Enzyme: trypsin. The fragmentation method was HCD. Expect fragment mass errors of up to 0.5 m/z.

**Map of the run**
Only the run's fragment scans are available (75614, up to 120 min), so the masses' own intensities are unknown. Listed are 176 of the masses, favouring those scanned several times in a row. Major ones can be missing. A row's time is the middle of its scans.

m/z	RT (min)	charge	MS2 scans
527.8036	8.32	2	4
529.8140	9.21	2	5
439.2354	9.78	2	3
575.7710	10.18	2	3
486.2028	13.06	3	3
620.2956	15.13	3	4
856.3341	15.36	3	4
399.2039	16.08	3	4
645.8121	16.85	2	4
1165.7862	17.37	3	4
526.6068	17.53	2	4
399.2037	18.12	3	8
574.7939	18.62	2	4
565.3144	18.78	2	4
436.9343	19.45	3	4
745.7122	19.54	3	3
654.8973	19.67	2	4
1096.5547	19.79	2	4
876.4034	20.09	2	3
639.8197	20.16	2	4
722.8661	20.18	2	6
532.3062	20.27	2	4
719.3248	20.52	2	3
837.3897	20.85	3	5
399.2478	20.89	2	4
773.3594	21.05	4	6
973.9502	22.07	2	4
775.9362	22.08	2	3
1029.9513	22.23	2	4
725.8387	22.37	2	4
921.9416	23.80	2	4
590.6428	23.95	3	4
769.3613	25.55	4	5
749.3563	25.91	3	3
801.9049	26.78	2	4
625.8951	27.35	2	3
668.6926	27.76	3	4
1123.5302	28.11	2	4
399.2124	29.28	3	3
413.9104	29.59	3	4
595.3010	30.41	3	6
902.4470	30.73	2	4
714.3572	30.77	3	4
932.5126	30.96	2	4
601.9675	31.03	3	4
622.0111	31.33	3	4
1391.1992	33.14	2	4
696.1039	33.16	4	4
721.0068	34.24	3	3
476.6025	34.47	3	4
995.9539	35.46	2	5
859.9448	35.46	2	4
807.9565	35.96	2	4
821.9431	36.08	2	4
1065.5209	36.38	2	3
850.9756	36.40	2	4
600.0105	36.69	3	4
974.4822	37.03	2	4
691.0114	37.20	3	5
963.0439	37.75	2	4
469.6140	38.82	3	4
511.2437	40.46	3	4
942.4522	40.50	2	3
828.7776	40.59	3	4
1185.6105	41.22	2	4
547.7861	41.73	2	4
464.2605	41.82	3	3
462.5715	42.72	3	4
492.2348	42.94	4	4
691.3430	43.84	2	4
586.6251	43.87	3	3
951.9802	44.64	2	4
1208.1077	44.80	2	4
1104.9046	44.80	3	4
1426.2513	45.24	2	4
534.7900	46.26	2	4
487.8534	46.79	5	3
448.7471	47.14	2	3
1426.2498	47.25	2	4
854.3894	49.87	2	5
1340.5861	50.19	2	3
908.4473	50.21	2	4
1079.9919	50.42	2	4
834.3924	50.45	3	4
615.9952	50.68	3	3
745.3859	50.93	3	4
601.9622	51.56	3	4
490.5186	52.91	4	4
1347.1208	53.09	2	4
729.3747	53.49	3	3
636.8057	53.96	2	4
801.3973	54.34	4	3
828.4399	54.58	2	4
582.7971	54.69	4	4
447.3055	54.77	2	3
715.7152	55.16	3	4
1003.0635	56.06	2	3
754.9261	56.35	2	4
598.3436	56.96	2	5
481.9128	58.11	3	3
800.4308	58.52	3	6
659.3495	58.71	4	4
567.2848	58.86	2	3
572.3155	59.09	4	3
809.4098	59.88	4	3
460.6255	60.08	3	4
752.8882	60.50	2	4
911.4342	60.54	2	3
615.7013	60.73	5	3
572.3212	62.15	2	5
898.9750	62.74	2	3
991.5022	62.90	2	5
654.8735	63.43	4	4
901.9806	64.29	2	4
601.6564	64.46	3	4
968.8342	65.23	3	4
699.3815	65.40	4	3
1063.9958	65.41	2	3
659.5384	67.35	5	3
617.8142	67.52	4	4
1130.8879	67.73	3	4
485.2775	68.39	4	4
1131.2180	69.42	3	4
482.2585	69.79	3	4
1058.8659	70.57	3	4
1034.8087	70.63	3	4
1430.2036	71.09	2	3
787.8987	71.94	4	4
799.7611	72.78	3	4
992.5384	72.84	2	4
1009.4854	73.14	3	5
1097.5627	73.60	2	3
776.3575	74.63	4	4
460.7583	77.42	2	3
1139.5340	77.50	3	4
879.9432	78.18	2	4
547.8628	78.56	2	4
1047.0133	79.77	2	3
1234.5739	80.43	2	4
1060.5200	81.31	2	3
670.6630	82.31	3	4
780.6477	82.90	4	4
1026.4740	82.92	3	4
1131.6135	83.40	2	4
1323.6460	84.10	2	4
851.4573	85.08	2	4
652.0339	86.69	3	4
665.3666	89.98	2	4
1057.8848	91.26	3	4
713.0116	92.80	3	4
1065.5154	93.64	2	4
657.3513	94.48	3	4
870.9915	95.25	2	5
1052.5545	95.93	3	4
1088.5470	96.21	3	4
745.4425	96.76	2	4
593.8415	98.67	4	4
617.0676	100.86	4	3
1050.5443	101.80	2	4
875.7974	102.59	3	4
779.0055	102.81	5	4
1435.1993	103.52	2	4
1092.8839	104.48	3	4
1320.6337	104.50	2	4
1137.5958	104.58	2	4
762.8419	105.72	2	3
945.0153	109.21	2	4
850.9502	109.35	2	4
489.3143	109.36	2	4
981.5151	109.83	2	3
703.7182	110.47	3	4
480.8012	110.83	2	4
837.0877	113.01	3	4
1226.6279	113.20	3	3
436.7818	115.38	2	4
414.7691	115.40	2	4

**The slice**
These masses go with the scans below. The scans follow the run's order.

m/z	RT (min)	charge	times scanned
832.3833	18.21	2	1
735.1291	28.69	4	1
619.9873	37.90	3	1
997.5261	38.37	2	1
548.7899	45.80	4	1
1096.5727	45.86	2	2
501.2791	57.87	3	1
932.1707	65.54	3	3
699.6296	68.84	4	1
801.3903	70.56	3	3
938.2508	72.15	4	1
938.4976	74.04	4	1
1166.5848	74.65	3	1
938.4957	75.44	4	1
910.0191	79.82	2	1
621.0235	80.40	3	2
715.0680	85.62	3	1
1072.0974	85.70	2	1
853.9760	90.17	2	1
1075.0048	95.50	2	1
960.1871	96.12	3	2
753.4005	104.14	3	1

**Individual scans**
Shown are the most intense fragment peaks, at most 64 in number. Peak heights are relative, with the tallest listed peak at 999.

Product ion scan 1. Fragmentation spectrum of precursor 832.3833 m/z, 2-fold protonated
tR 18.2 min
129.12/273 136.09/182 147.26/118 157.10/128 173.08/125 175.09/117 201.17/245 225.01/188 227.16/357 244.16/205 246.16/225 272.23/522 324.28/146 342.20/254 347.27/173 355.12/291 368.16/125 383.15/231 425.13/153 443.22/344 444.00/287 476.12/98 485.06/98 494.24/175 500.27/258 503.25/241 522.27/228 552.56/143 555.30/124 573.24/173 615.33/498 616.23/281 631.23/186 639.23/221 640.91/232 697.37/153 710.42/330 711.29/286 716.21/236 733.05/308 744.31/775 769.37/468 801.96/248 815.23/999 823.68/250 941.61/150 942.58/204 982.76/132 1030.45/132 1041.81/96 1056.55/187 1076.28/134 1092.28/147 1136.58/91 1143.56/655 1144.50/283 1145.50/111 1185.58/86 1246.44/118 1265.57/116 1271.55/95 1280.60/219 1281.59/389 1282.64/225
Fragment ions: no assignments
Best candidate: unidentified

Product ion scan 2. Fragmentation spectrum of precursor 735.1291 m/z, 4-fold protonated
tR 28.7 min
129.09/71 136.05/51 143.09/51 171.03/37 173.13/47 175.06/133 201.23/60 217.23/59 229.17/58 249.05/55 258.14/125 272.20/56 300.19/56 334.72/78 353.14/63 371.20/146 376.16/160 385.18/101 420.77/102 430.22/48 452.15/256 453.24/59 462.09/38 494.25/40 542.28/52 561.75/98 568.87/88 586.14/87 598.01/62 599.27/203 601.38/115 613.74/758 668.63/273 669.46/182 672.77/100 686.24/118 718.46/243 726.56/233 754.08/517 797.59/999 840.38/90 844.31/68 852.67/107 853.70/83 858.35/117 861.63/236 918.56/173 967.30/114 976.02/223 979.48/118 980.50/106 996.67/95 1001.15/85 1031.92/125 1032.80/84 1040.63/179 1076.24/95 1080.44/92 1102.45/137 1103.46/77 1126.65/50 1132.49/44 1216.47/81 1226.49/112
Fragment ions: 175.06: y1 +R, 561.75: y9(2+), 718.46: y12(2+) +VTI, 754.08: y13(2+) +A, 797.59: y14(2+) +S, 861.63: y15(2+) +Q, 918.56: y16(2+) +N, 976.02: y17(2+) +D, 1040.63: y18(2+) +E, 1076.24: y19(2+) +A, 1126.65: y20(2+) +T, 353.14: b3 +HSQ, 452.15: b4 +V, 599.27: b5 +F, 300.19: b5(2+), 686.24: b6 +S, 858.35: b8 +TA, 494.25: b9(2+) +E, 1102.45: b10 +D, 1216.47: b11 +N, 672.77: b12(2+) +Q, 852.67: y15-H2O(2+), 840.38: b8-H2O, 453.24: b4+i, 1103.46: b10+i
Best candidate: HSQVFSTAEDNQSAVTIHVLQGERKR, 99%

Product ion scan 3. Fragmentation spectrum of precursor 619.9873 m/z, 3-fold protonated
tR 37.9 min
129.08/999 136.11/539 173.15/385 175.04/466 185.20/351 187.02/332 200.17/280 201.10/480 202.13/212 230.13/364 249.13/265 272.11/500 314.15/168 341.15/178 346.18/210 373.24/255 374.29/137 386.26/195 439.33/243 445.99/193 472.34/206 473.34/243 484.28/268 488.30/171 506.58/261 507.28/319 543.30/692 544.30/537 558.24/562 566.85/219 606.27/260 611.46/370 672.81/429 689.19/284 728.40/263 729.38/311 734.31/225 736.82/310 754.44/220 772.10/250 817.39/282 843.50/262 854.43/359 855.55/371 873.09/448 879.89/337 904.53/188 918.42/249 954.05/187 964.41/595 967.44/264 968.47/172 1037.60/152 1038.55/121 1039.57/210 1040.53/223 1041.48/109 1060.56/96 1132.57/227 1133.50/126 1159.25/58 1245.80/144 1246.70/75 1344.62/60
Fragment ions: 175.04: y1 +R, 346.18: y3 +NG, 558.24: y5 +PN(deam), 689.19: y6 +M, 817.39: y7 +K, 918.42: y8 +T, 1132.57: y10 +DV, 566.85: y10(2+), 1344.62: y12 +VI, 672.81: y12(2+), 736.82: y13(2+) +Q, 873.09: y16(2+) +SNA, 201.10: b2 +LS, 386.26: b4 +NA, 173.15: a2, 1133.50: y10+i
Best candidate: LSNAQVIDVTKMPN(deam)NGR, 80%; LSNAQVIDVTKMPNN(deam)GR, 15%
Same sequence; the site is what is uncertain.

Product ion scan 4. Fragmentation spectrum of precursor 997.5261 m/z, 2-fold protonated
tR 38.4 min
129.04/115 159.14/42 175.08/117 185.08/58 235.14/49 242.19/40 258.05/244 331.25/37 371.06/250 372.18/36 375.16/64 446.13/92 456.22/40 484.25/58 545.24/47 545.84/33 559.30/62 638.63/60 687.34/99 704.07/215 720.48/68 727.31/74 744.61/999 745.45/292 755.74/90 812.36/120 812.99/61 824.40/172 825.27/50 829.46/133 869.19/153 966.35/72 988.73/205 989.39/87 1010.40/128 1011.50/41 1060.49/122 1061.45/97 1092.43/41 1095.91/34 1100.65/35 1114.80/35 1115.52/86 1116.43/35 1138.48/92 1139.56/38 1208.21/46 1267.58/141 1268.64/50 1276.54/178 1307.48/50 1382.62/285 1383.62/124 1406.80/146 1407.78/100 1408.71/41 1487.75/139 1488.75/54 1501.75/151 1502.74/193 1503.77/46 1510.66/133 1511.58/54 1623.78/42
Fragment ions: 175.08: y1 +R, 375.16: y3 +AE, 446.13: y4 +A, 559.30: y5 +I, 687.34: y6 +Q, 824.40: y7 +H, 1010.40: y9 +SV, 1138.48: y10 +Q, 1267.58: y11 +E, 1382.62: y12 +D, 1510.66: y13 +K, 755.74: y13(2+), 1623.78: y14 +L, 812.36: y14(2+), 869.19: y15(2+) +L, 258.05: b2 +WA, 371.06: b3 +L, 484.25: b4 +L, 727.31: b6 +KD, 1307.48: b11, 966.35: b8-H2O, 456.22: a4, 988.73: parent-H2O(2+), 372.18: b3+i, 825.27: y7+i, 1011.50: y9+i, 1139.56: y10+i, 1268.64: y11+i, 1383.62: y12+i, 1511.58: y13+i
Best candidate: WALLKDEQSVHQIAAER, 99%

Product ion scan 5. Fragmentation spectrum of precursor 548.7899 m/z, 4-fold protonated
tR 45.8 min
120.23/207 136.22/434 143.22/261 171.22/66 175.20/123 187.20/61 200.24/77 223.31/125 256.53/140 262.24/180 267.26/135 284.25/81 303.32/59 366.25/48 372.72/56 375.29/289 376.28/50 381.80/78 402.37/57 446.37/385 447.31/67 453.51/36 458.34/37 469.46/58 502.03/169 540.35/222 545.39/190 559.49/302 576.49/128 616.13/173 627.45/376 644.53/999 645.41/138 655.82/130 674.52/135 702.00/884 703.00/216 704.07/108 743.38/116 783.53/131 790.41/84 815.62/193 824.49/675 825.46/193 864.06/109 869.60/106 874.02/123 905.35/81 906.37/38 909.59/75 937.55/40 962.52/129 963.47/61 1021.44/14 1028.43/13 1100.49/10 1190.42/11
Fragment ions: 175.20: y1 +R, 262.24: y2 +S, 375.29: y3 +I, 446.37: y4 +A, 545.39: y5 +V, 502.03: y9(2+), 559.49: y10(2+) +D, 616.13: y11(2+) +L, 644.53: y12(2+) +G, 702.00: y13(2+) +D, 783.53: y14(2+) +Y, 655.82: y18(3+), 540.35: b5, 627.45: b6 +S, 790.41: b7 +Y, 453.51: b8(2+) +D, 962.52: b9 +G, 824.49: b15(2+), 874.02: b16(2+) +V, 909.59: b17(2+) +A, 366.25: b3-H2O, 815.62: b15-H2O(2+), 200.24: a2, 905.35: y17(2+) or b8, 136.22: immonium Y, 376.28: y3+i, 447.31: y4+i, 963.47: b9+i
Best candidate: NLRGVSYDGLDRSVDVAISR, 99%

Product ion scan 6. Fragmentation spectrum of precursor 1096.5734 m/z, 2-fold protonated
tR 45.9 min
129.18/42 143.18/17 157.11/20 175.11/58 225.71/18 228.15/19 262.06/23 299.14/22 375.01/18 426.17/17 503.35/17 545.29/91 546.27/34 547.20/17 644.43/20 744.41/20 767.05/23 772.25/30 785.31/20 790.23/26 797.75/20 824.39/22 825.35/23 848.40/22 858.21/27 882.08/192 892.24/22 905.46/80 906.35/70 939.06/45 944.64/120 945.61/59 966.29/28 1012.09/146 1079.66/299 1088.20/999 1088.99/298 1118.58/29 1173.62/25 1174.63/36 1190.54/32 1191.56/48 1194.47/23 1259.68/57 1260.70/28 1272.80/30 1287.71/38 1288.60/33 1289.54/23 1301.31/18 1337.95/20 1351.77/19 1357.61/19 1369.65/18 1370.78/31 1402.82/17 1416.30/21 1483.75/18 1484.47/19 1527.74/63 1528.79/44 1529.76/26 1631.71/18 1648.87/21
The same neutral mass as scan 5, in a different charge state and at about the same time. The peaks in common include scan 5's b15(2+), y1, y2, y5 and y12(2+).
Fragment ions: 175.11: y1 +R, 262.06: y2 +S, 545.29: y5 +VAI, 1287.71: y12, 644.43: y12(2+), 228.15: b2 +NL, 905.46: b8, 1190.54: b11 +GLD, 824.39: b15(2+), 157.11: y1-H2O, 772.25: b7-H2O, 944.64: b9-H2O, 1173.62: b11-NH3, 546.27: y5+i, 945.61: b9-H2O+i, 1288.60: y12+i
Best candidate: NLRGVSYDGLDRSVDVAISR, 90%

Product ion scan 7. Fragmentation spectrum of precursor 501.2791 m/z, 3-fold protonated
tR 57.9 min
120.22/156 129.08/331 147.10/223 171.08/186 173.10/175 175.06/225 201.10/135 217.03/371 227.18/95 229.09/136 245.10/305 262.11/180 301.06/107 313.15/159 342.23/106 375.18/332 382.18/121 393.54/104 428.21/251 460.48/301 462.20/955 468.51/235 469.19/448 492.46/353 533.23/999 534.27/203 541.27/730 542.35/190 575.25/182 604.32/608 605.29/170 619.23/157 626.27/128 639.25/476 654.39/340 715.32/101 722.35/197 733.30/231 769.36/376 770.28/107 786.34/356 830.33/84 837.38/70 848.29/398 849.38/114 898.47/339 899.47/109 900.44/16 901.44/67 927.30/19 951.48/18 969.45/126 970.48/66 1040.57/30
Fragment ions: 175.06: y1 +R, 375.18: y3 +SI, 462.20: y4 +S, 533.23: y5 +A, 604.32: y6 +A, 733.30: y7 +E, 848.29: y8 +D, 313.15: b3 +KAI, 428.21: b4 +D, 541.27: b5 +L, 654.39: b6 +I, 769.36: b7 +D, 898.47: b8 +E, 969.45: b9 +A, 1040.57: b10 +A, 715.32: y7-H2O, 830.33: y8-H2O, 951.48: b9-H2O, 534.27: y5+i, 542.35: b5+i, 605.29: y6+i, 770.28: b7+i, 849.38: y8+i, 899.47: b8+i, 970.48: b9+i
Best candidate: KAIDLIDEAASSIR, 98%

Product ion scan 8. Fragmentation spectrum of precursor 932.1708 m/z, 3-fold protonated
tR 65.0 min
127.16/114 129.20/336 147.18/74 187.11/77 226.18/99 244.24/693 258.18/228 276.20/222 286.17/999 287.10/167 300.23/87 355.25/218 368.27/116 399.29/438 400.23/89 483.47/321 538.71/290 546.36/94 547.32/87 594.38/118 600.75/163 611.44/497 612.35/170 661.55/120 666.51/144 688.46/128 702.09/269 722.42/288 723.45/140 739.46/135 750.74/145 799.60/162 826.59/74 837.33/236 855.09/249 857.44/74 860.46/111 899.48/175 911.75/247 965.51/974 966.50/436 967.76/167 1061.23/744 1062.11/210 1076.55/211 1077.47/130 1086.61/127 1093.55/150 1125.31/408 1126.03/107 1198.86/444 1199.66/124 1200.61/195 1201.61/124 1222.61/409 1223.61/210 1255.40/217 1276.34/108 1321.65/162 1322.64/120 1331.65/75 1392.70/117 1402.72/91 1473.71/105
Fragment ions: 147.18: y1 +K, 244.24: y2 +P, 187.11: y3(2+) +Q, 611.44: y6 +PAA, 739.46: y7 +K, 965.51: y9 +PE, 483.47: y9(2+), 1093.55: y10 +Q, 1222.61: y11 +E, 1321.65: y12 +V, 661.55: y12(2+), 1392.70: y13 +A, 826.59: y16(2+) +GMA, 855.09: y17(2+) +G, 911.75: y18(2+) +L, 1061.23: y21(2+) +GEI, 1125.31: y22(2+) +K, 750.74: y22(3+), 1198.86: y23(2+) +F, 799.60: y23(3+), 1255.40: y24(2+) +I, 837.33: y24(3+), 899.48: y25(3+) +W, 286.17: b2 +VW, 399.29: b3 +I, 546.36: b4 +F, 860.46: b7 +KGE, 1086.61: b9 +IL, 1200.61: b11 +GG, 600.75: b11(2+), 1331.65: b12 +M, 666.51: b12(2+), 1402.72: b13 +A, 702.09: b13(2+), 1473.71: b14 +A, 1276.34: b24(2+), 129.20: y1-H2O, 226.18: y2-H2O, 355.25: y3-NH3, 594.38: y6-NH3, 722.42: y7-NH3, 1076.55: y10-NH3, 258.18: a2, 400.23: b3+i, 612.35: y6+i, 723.45: y7-NH3+i, 966.50: y9+i, 1077.47: y10-NH3+i, 1201.61: b11+i, 1223.61: y11+i, 1322.64: y12+i
Best candidate: VWIFKGEILGGMAAVEQPEKPAAQPK, 99%

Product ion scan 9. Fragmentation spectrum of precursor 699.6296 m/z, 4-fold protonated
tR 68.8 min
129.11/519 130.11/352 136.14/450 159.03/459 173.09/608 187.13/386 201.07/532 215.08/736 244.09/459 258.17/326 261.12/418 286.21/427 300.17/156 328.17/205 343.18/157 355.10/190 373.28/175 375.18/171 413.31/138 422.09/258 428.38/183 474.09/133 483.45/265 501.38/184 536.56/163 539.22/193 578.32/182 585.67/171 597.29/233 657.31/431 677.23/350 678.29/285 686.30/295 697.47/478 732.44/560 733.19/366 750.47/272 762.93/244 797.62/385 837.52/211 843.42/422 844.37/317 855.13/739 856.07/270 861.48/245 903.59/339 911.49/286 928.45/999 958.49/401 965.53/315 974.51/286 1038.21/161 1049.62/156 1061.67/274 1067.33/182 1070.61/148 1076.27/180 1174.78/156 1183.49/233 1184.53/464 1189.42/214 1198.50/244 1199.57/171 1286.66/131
Fragment ions: 244.09: y2 +PK, 965.53: y9, 483.45: y9(2+), 732.44: y14(2+), 855.13: y17(2+) +GGM, 911.49: y18(2+) +L, 750.47: y22(3+), 1198.50: y23(2+) +F, 837.52: y24(3+) +I, 286.21: b2 +VW, 129.11: y1-H2O, 355.10: y3-NH3, 258.17: a2, 159.03: immonium W
Best candidate: VWIFKGEILGGMAAVEQPEKPAAQPK picked at isotope +1, 75%; other, 25%

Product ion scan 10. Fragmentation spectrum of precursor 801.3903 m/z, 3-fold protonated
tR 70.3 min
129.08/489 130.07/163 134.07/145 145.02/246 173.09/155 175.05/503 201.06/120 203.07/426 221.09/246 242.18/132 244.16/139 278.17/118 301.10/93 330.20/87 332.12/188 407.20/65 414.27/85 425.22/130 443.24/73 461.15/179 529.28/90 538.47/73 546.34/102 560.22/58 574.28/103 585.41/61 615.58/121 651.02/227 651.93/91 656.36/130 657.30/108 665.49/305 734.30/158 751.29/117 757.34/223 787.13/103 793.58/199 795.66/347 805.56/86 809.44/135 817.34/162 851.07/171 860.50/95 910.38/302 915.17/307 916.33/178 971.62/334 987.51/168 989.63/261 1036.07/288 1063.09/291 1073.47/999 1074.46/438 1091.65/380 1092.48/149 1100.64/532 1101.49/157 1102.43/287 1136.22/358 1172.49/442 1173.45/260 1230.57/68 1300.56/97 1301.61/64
Fragment ions: 134.07: y1 +D, 221.09: y2 +S, 278.17: y3 +G, 425.22: y4 +F, 809.44: y7 +RDL, 910.38: y8 +T, 1073.47: y9 +Y, 1172.49: y10 +V, 1300.56: y11 +K, 651.02: y11(2+), 1100.64: y19(2+), 734.30: y19(3+), 1136.22: y20(2+) +A, 203.07: b2 +MA, 987.51: b9, 1102.43: b10 +D, 1230.57: b11 +K, 665.49: b12(2+) +V, 989.63: b17(2+), 1063.09: b18(2+) +F, 1091.65: b19(2+) +G, 407.20: y4-H2O, 175.05: a2, 795.66: parent-H2O(3+), 1074.46: y9+i, 1173.45: y10+i, 1301.61: y11+i
Best candidate: MASELLDVQDKVYTRDLFGSD, 95%

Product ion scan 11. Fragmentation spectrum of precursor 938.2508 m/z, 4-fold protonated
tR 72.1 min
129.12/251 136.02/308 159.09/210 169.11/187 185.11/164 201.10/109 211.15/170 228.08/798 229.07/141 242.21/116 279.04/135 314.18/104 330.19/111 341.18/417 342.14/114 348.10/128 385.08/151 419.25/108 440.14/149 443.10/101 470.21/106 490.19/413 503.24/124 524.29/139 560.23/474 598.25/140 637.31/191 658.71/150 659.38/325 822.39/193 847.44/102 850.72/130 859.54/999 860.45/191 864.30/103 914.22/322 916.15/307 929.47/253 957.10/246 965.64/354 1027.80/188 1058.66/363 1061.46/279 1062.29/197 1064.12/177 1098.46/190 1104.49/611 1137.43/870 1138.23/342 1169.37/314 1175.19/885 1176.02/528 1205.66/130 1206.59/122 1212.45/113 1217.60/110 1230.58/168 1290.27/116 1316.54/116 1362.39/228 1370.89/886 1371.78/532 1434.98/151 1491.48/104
Fragment ions: 637.31: y6, 859.54: y16(2+), 916.15: y17(2+) +I, 965.64: y18(2+) +V, 1058.66: y19(2+) +W, 1230.58: y23(2+), 1370.89: y26(2+) +PAL, 914.22: y26(3+), 1434.98: y27(2+) +K, 1491.48: y28(2+) +I, 1027.80: y29(3+) +V, 1061.46: y30(3+) +T, 1104.49: y31(3+) +E, 1175.19: y33(3+) +LV, 1217.60: y34(3+) +Q, 228.08: b2 +VQ, 341.18: b3 +L, 440.14: b4 +V, 864.30: b8-H2O, 1137.43: y11 or y21(2+), 136.02: immonium Y, 159.09: immonium W
Best candidate: VQLVETVIKPALANGTWVIGDRHDLSTQAYQGGGR, 99%

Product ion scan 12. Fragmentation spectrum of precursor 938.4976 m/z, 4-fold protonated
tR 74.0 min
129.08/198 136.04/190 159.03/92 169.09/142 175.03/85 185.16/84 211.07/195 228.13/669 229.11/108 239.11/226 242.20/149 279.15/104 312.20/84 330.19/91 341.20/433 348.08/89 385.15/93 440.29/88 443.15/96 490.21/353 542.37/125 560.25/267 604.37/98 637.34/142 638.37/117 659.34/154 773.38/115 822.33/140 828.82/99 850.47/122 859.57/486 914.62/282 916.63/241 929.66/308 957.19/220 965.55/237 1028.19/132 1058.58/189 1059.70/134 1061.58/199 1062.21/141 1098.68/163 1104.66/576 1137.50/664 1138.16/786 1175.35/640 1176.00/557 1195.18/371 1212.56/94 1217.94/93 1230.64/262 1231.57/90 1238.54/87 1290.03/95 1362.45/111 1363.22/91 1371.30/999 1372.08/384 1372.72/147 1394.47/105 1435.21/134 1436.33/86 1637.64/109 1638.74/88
Against scan 11, this peptide measures about 0.99 Da heavier. Shared peaks include that scan's y23(2+), y26(2+), y26(3+), y27(2+), y29(3+), y30(3+), y31(3+) and y33(3+).
Fragment ions: 175.03: y1 +R, 637.34: y6, 1137.50: y11, 773.38: y14(2+) +RHD, 859.57: y16(2+) +GD, 965.55: y18(2+) +VI, 1058.58: y19(2+) +W, 1195.18: y22(2+) +N(deam)GT, 1230.64: y23(2+) +A, 1371.30: y26(2+) +PAL, 914.62: y26(3+), 1435.21: y27(2+) +K, 1028.19: y29(3+) +VI, 1061.58: y30(3+) +T, 1104.66: y31(3+) +E, 1175.35: y33(3+) +LV, 228.13: b2 +VQ, 341.20: b3 +L, 440.29: b4 +V, 211.07: b2-NH3, 136.04: immonium Y, 159.03: immonium W
Best candidate: VQLVETVIKPALAN(deam)GTWVIGDRHDLSTQAYQGGGR, 70%; other, 30%

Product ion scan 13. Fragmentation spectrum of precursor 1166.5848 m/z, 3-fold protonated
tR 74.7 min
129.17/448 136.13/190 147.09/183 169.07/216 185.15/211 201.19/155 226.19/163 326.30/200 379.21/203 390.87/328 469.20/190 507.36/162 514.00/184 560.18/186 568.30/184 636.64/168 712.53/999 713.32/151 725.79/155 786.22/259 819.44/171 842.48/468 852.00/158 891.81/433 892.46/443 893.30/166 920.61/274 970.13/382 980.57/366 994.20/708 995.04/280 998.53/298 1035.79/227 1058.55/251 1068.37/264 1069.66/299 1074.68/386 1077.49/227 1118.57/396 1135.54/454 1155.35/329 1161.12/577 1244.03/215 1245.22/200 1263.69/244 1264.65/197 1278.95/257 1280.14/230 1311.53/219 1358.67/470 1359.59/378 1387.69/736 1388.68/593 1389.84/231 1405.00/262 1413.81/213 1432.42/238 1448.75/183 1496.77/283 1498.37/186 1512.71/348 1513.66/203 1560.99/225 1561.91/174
Fragment ions: 147.09: y1 +K, 379.21: y3 +TM, 507.36: y4 +Q, 514.00: y8(2+), 568.30: b5, 390.87: b7(2+) +PD, 712.53: b13(2+), 786.22: b14(2+) +F, 842.48: b15(2+) +I, 892.46: b16(2+) +V, 920.61: b17(2+) +G, 994.20: b18(2+) +F, 1135.54: b21(2+) +PGE, 1358.67: b25(2+), 1074.68: b29(3+), 129.17: y1-H2O
Best candidate: LRAARPDIQISSDFIVGFPGETTQDFEQTMK, 99%

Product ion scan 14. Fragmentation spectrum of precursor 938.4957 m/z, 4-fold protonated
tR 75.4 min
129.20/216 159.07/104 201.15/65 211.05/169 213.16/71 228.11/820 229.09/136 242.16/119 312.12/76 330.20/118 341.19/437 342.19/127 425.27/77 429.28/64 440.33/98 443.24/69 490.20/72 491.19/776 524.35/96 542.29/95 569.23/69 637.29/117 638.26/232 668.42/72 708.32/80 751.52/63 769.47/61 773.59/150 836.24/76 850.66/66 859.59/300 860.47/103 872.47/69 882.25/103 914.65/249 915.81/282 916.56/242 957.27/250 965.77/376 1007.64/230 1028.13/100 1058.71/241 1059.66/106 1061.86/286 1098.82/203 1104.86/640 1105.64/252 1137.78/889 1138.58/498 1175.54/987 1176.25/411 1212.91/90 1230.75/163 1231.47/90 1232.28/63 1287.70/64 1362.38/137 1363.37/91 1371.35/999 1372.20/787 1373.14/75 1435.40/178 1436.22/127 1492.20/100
Compared with scan 11, the neutral mass is about 0.98 Da heavier. The peaks in common include scan 11's y23(2+), y26(2+), y26(3+), y27(2+), y29(3+), y30(3+), y31(3+) and y33(3+).
Fragment ions: 637.29: y6, 708.32: y7 +A, 836.24: y8 +Q, 773.59: y14(2+), 859.59: y16(2+) +GD, 915.81: y17(2+) +I, 965.77: y18(2+) +V, 1058.71: y19(2+) +W, 1230.75: y23(2+), 1371.35: y26(2+) +PAL, 914.65: y26(3+), 1435.40: y27(2+) +K, 1492.20: y28(2+) +I, 1028.13: y29(3+) +V, 1061.86: y30(3+) +T, 1104.86: y31(3+) +E, 1175.54: y33(3+) +LV, 228.11: b2 +VQ, 341.19: b3 +L, 440.33: b4 +V, 769.47: b7 +ETV, 872.47: b24(3+), 1362.38: y26-H2O(2+), 211.05: b2-NH3, 751.52: b7-H2O, 882.25: y25(3+) or b8, 957.27: y27(3+) or y18-NH3(2+), 159.07: immonium W
Best candidate: VQLVETVIKPALAN(deam)GTWVIGDRHDLSTQAYQGGGR, 65%; VQLVETVIKPALANGTWVIGDRHDLSTQ(deam)AYQGGGR, 15%; VQLVETVIKPALANGTWVIGDRHDLSTQAYQ(deam)GGGR, 5%; other, 15%
Same sequence; the site is what is uncertain.

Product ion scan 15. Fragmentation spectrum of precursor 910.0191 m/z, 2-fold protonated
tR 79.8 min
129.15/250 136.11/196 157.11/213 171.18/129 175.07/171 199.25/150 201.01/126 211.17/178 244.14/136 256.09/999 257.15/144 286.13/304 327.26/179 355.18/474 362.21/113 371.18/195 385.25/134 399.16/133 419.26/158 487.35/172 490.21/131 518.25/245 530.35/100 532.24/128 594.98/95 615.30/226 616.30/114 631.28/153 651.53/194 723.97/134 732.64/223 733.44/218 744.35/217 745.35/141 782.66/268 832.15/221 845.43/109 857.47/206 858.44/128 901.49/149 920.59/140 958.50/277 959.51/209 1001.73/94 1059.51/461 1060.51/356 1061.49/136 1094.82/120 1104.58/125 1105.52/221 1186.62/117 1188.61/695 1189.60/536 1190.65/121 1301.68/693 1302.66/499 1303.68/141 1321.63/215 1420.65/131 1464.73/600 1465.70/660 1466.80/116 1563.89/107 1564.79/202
Fragment ions: 175.07: y1 +R, 487.35: y4 +QLA, 615.30: y5 +K, 744.35: y6 +E, 857.47: y7 +I, 958.50: y8 +T, 1059.51: y9 +T, 530.35: y9(2+), 1188.61: y10 +E, 594.98: y10(2+), 1301.68: y11 +L, 651.53: y11(2+), 1464.73: y12 +Y, 1563.89: y13 +V, 782.66: y13(2+), 832.15: y14(2+) +V, 157.11: b2 +GV, 256.09: b3 +V, 355.18: b4 +V, 518.25: b5 +Y, 631.28: b6 +L, 723.97: y12-H2O(2+), 1186.62: b11-H2O, 129.15: a2, 327.26: a4, 490.21: a5, 136.11: immonium Y, 616.30: y5+i, 858.44: y7+i, 959.51: y8+i, 1060.51: y9+i, 1189.60: y10+i, 1302.66: y11+i, 1465.70: y12+i
Best candidate: GVVVYLETTIEKQLAR, 99%

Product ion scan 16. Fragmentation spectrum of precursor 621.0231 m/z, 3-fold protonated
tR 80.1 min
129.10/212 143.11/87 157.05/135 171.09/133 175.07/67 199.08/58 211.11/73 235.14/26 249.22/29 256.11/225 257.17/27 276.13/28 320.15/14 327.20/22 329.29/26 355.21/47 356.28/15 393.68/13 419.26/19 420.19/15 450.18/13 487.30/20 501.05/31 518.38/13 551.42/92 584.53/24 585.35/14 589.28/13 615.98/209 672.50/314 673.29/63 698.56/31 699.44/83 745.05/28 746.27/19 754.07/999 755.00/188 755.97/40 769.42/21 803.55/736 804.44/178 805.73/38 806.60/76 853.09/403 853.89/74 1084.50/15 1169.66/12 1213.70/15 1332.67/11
Fragment ions: no assignments
Best candidate: not identified

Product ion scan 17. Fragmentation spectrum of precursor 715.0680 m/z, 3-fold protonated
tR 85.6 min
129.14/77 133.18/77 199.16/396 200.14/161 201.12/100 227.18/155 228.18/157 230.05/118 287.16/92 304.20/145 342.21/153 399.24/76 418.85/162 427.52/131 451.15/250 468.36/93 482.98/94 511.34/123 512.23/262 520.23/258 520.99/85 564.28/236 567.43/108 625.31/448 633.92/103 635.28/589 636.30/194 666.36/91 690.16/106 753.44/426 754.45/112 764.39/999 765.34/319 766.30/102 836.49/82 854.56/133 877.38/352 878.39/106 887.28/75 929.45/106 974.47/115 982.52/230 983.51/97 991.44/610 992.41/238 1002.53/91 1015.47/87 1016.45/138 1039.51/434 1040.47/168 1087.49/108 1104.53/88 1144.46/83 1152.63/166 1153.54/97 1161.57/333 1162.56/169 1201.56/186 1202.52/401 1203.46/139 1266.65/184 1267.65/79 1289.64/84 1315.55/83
Fragment ions: 451.15: y3 +FRE, 564.28: y4 +L, 635.28: y5 +A, 764.39: y6 +E, 877.38: y7 +I, 991.44: y8 +N, 1104.53: y9 +L, 1161.57: y10 +G, 1289.64: y11 +Q, 1015.47: y17(2+), 399.24: b3 +LRE, 512.23: b4 +I, 625.31: b5 +L, 753.44: b6 +Q, 854.56: b7 +T, 982.52: b8 +Q, 1039.51: b9 +G, 520.23: b9(2+), 1152.63: b10 +L, 1266.65: b11 +N, 633.92: b11(2+), 974.47: y8-NH3, 1087.49: y9-NH3, 836.49: b7-H2O, 511.34: b9-H2O(2+), 636.30: y5+i, 754.45: b6+i, 765.34: y6+i, 878.39: y7+i, 983.51: b8+i, 992.41: y8+i, 1040.47: b9+i, 1153.54: b10+i, 1162.56: y10+i, 1267.65: b11+i
Best candidate: LREILQTQGLNIEALFRE, 99%

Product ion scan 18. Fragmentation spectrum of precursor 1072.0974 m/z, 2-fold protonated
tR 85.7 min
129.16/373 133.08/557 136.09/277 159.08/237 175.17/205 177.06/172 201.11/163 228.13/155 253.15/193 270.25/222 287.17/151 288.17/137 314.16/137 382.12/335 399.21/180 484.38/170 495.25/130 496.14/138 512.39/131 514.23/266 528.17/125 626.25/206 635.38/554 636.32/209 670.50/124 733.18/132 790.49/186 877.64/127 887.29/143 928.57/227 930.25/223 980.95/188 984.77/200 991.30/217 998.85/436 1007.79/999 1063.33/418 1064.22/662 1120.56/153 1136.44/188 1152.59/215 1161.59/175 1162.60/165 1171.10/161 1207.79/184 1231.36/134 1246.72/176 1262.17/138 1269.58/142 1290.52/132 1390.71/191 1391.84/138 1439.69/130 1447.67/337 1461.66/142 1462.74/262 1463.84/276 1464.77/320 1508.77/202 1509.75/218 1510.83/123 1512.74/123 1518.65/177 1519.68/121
The same neutral mass as scan 17, in a different charge state and at about the same time. Recurring here: that scan's b3, b4, b10, y5, y7, y8 and y10.
Fragment ions: 635.38: y5, 877.64: y7 +IE, 991.30: y8 +N, 1161.59: y10 +GL, 1390.71: y12 +TQ, 1518.65: y13 +Q, 270.25: b2 +LR, 399.21: b3 +E, 512.39: b4 +I, 1152.59: b10, 1508.77: b13 +NIE, 790.49: b14(2+) +A, 998.85: b17(2+) +LFR, 287.17: y2-NH3, 253.15: b2-NH3, 382.12: b3-NH3, 495.25: b4-NH3, 484.38: a4, 1063.33: parent-H2O(2+), 636.32: y5+i, 1391.84: y12+i, 1509.75: b13+i, 1519.68: y13+i
Best candidate: LREILQTQGLNIEALFRE, 99%

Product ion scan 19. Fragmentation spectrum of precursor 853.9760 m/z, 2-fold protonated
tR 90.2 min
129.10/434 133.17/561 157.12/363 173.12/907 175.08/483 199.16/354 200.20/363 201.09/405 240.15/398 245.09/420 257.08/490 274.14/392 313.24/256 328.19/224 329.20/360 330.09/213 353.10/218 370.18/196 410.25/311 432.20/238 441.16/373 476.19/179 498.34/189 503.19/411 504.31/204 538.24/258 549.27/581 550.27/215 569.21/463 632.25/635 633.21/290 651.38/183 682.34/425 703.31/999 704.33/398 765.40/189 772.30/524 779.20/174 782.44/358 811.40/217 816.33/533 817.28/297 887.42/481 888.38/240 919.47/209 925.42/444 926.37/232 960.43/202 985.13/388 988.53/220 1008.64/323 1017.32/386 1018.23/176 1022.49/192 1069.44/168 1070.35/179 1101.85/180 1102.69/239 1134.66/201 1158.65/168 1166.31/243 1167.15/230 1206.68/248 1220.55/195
Fragment ions: 245.09: y2 +IL, 782.44: y7, 313.24: b3 +AIQ, 441.16: b4 +Q, 569.21: b5 +Q, 682.34: b6 +I, 811.40: b7 +E, 925.42: b8 +N, 1022.49: b9 +P, 1206.68: b11 +LA, 765.40: y7-NH3, 157.12: a2, 926.37: b8+i
Best candidate: AIQQQIENPLAQQIL, 99%

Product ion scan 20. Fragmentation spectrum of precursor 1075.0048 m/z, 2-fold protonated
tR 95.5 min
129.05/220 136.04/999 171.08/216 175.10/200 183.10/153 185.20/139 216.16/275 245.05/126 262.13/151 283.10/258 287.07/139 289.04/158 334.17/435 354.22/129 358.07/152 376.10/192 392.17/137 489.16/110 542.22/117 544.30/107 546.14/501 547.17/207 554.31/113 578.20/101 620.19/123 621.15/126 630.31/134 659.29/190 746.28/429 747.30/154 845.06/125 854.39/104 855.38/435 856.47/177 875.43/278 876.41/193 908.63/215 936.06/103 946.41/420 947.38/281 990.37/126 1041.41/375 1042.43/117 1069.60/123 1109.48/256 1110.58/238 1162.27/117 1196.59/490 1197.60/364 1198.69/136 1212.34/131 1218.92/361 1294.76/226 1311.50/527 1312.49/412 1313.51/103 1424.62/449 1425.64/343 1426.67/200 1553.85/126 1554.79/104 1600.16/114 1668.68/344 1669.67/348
Fragment ions: 175.10: y1 +R, 262.13: y2 +S, 376.10: y3 +N, 489.16: y4 +L, 546.14: y5 +G, 659.29: y6 +L, 746.28: y7 +S, 875.43: y8 +E, 946.41: y9 +A, 1109.48: y10 +Y, 1196.59: y11 +S, 1311.50: y12 +D, 1424.62: y13 +L, 1668.68: y15 +N(deam)E, 908.63: y16(2+) +F, 990.37: y17(2+) +Y, 171.08: b2 +VA, 334.17: b3 +Y, 245.05: y2-NH3, 358.07: y3-H2O, 578.20: b5-H2O, 136.04: immonium Y, 547.17: y5+i, 747.30: y7+i, 876.41: y8+i, 947.38: y9+i, 1197.60: y11+i, 1312.49: y12+i, 1425.64: y13+i, 1669.67: y15+i
Best candidate: VAYFN(deam)ELDSYAESLGLNSR, 90%

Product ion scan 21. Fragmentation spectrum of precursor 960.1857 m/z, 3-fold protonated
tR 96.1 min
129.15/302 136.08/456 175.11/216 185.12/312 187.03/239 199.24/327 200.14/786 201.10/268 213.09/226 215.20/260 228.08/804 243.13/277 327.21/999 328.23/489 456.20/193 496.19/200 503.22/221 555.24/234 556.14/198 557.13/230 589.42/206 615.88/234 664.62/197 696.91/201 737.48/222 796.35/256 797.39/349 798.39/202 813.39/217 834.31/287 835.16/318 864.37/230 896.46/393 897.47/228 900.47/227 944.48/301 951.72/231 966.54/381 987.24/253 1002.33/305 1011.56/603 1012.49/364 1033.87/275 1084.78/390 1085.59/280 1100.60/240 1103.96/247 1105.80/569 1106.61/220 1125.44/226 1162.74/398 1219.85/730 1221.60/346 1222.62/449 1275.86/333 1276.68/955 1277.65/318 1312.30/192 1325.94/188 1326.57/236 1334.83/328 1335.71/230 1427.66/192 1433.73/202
Fragment ions: 175.11: y1 +R, 896.46: y9, 1084.78: y11 +TS, 1221.60: y12 +H, 1334.83: y13 +I, 1433.73: y14 +V, 966.54: y19(2+), 1105.80: y21(2+) +DY, 737.48: y21(3+), 1219.85: y23(2+) +DI, 1275.86: y24(2+) +L, 1325.94: y25(2+) +V, 228.08: b2 +NL, 327.21: b3 +V, 555.24: b5 +LD, 1103.96: b21(2+), 900.47: y18-H2O(2+), 200.14: a2, 136.08: immonium Y, 1085.59: y11+i, 1335.71: y13+i
Best candidate: NLVLDIDYNDAVVVIHTSPGAAQLIAR picked at isotope +1, 80%; NLVLDIDYN(deam)DAVVVIHTSPGAAQLIAR, 5%; other, 15%

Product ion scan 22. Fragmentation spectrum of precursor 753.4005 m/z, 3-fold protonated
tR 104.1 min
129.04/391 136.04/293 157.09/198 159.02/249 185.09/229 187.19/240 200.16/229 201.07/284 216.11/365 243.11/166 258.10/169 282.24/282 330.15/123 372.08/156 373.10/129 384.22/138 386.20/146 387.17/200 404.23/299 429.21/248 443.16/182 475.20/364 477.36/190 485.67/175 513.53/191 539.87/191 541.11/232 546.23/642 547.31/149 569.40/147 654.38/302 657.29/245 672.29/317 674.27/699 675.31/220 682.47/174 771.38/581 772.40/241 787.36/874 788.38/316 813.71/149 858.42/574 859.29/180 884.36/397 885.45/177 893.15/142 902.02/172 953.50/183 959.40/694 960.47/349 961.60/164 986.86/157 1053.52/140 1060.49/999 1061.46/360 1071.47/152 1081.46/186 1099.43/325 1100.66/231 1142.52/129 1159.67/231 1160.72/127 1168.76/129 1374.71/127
Fragment ions: 404.23: y3 +QEK, 475.20: y4 +A, 959.40: y9, 1060.49: y10 +T, 1159.67: y11 +V, 1374.71: y13 +SQ, 187.19: b2 +VS, 429.21: b4 +LE, 672.29: b6 +EN, 771.38: b7 +V, 884.36: b8 +L, 1099.43: b10 +SQ, 129.04: y1-H2O, 258.10: y2-H2O, 387.17: y3-NH3, 1142.52: y11-NH3, 953.50: b9-H2O, 1081.46: b10-H2O, 159.02: a2, 386.20: y3-H2O or b7(2+), 772.40: b7+i, 885.45: b8+i, 960.47: y9+i, 1061.46: y10+i, 1160.72: y11+i
Best candidate: VSLEENVLSQVTAAIQTAQEK, 99%

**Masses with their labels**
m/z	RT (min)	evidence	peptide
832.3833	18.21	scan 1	unlabelled
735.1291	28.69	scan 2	HSQVFSTAEDNQSAVTIHVLQGERKR
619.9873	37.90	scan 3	LSNAQVIDVTKMPN(deam)NGR (site uncertain)
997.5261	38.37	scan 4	WALLKDEQSVHQIAAER
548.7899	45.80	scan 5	NLRGVSYDGLDRSVDVAISR
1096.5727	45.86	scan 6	NLRGVSYDGLDRSVDVAISR
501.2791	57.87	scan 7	KAIDLIDEAASSIR
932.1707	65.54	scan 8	VWIFKGEILGGMAAVEQPEKPAAQPK
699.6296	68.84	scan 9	VWIFKGEILGGMAAVEQPEKPAAQPK picked at isotope +1 (uncertain)
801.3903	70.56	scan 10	MASELLDVQDKVYTRDLFGSD
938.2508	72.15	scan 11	VQLVETVIKPALANGTWVIGDRHDLSTQAYQGGGR
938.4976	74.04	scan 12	VQLVETVIKPALAN(deam)GTWVIGDRHDLSTQAYQGGGR (uncertain)
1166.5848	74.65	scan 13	LRAARPDIQISSDFIVGFPGETTQDFEQTMK
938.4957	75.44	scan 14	VQLVETVIKPALAN(deam)GTWVIGDRHDLSTQAYQGGGR (site uncertain)
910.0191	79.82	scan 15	GVVVYLETTIEKQLAR
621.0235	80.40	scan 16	unlabelled
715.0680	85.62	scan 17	LREILQTQGLNIEALFRE
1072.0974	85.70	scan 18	LREILQTQGLNIEALFRE
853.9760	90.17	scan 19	AIQQQIENPLAQQIL
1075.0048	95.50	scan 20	VAYFN(deam)ELDSYAESLGLNSR
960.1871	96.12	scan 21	NLVLDIDYNDAVVVIHTSPGAAQLIAR picked at isotope +1 (modification uncertain)
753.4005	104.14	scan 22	VSLEENVLSQVTAAIQTAQEK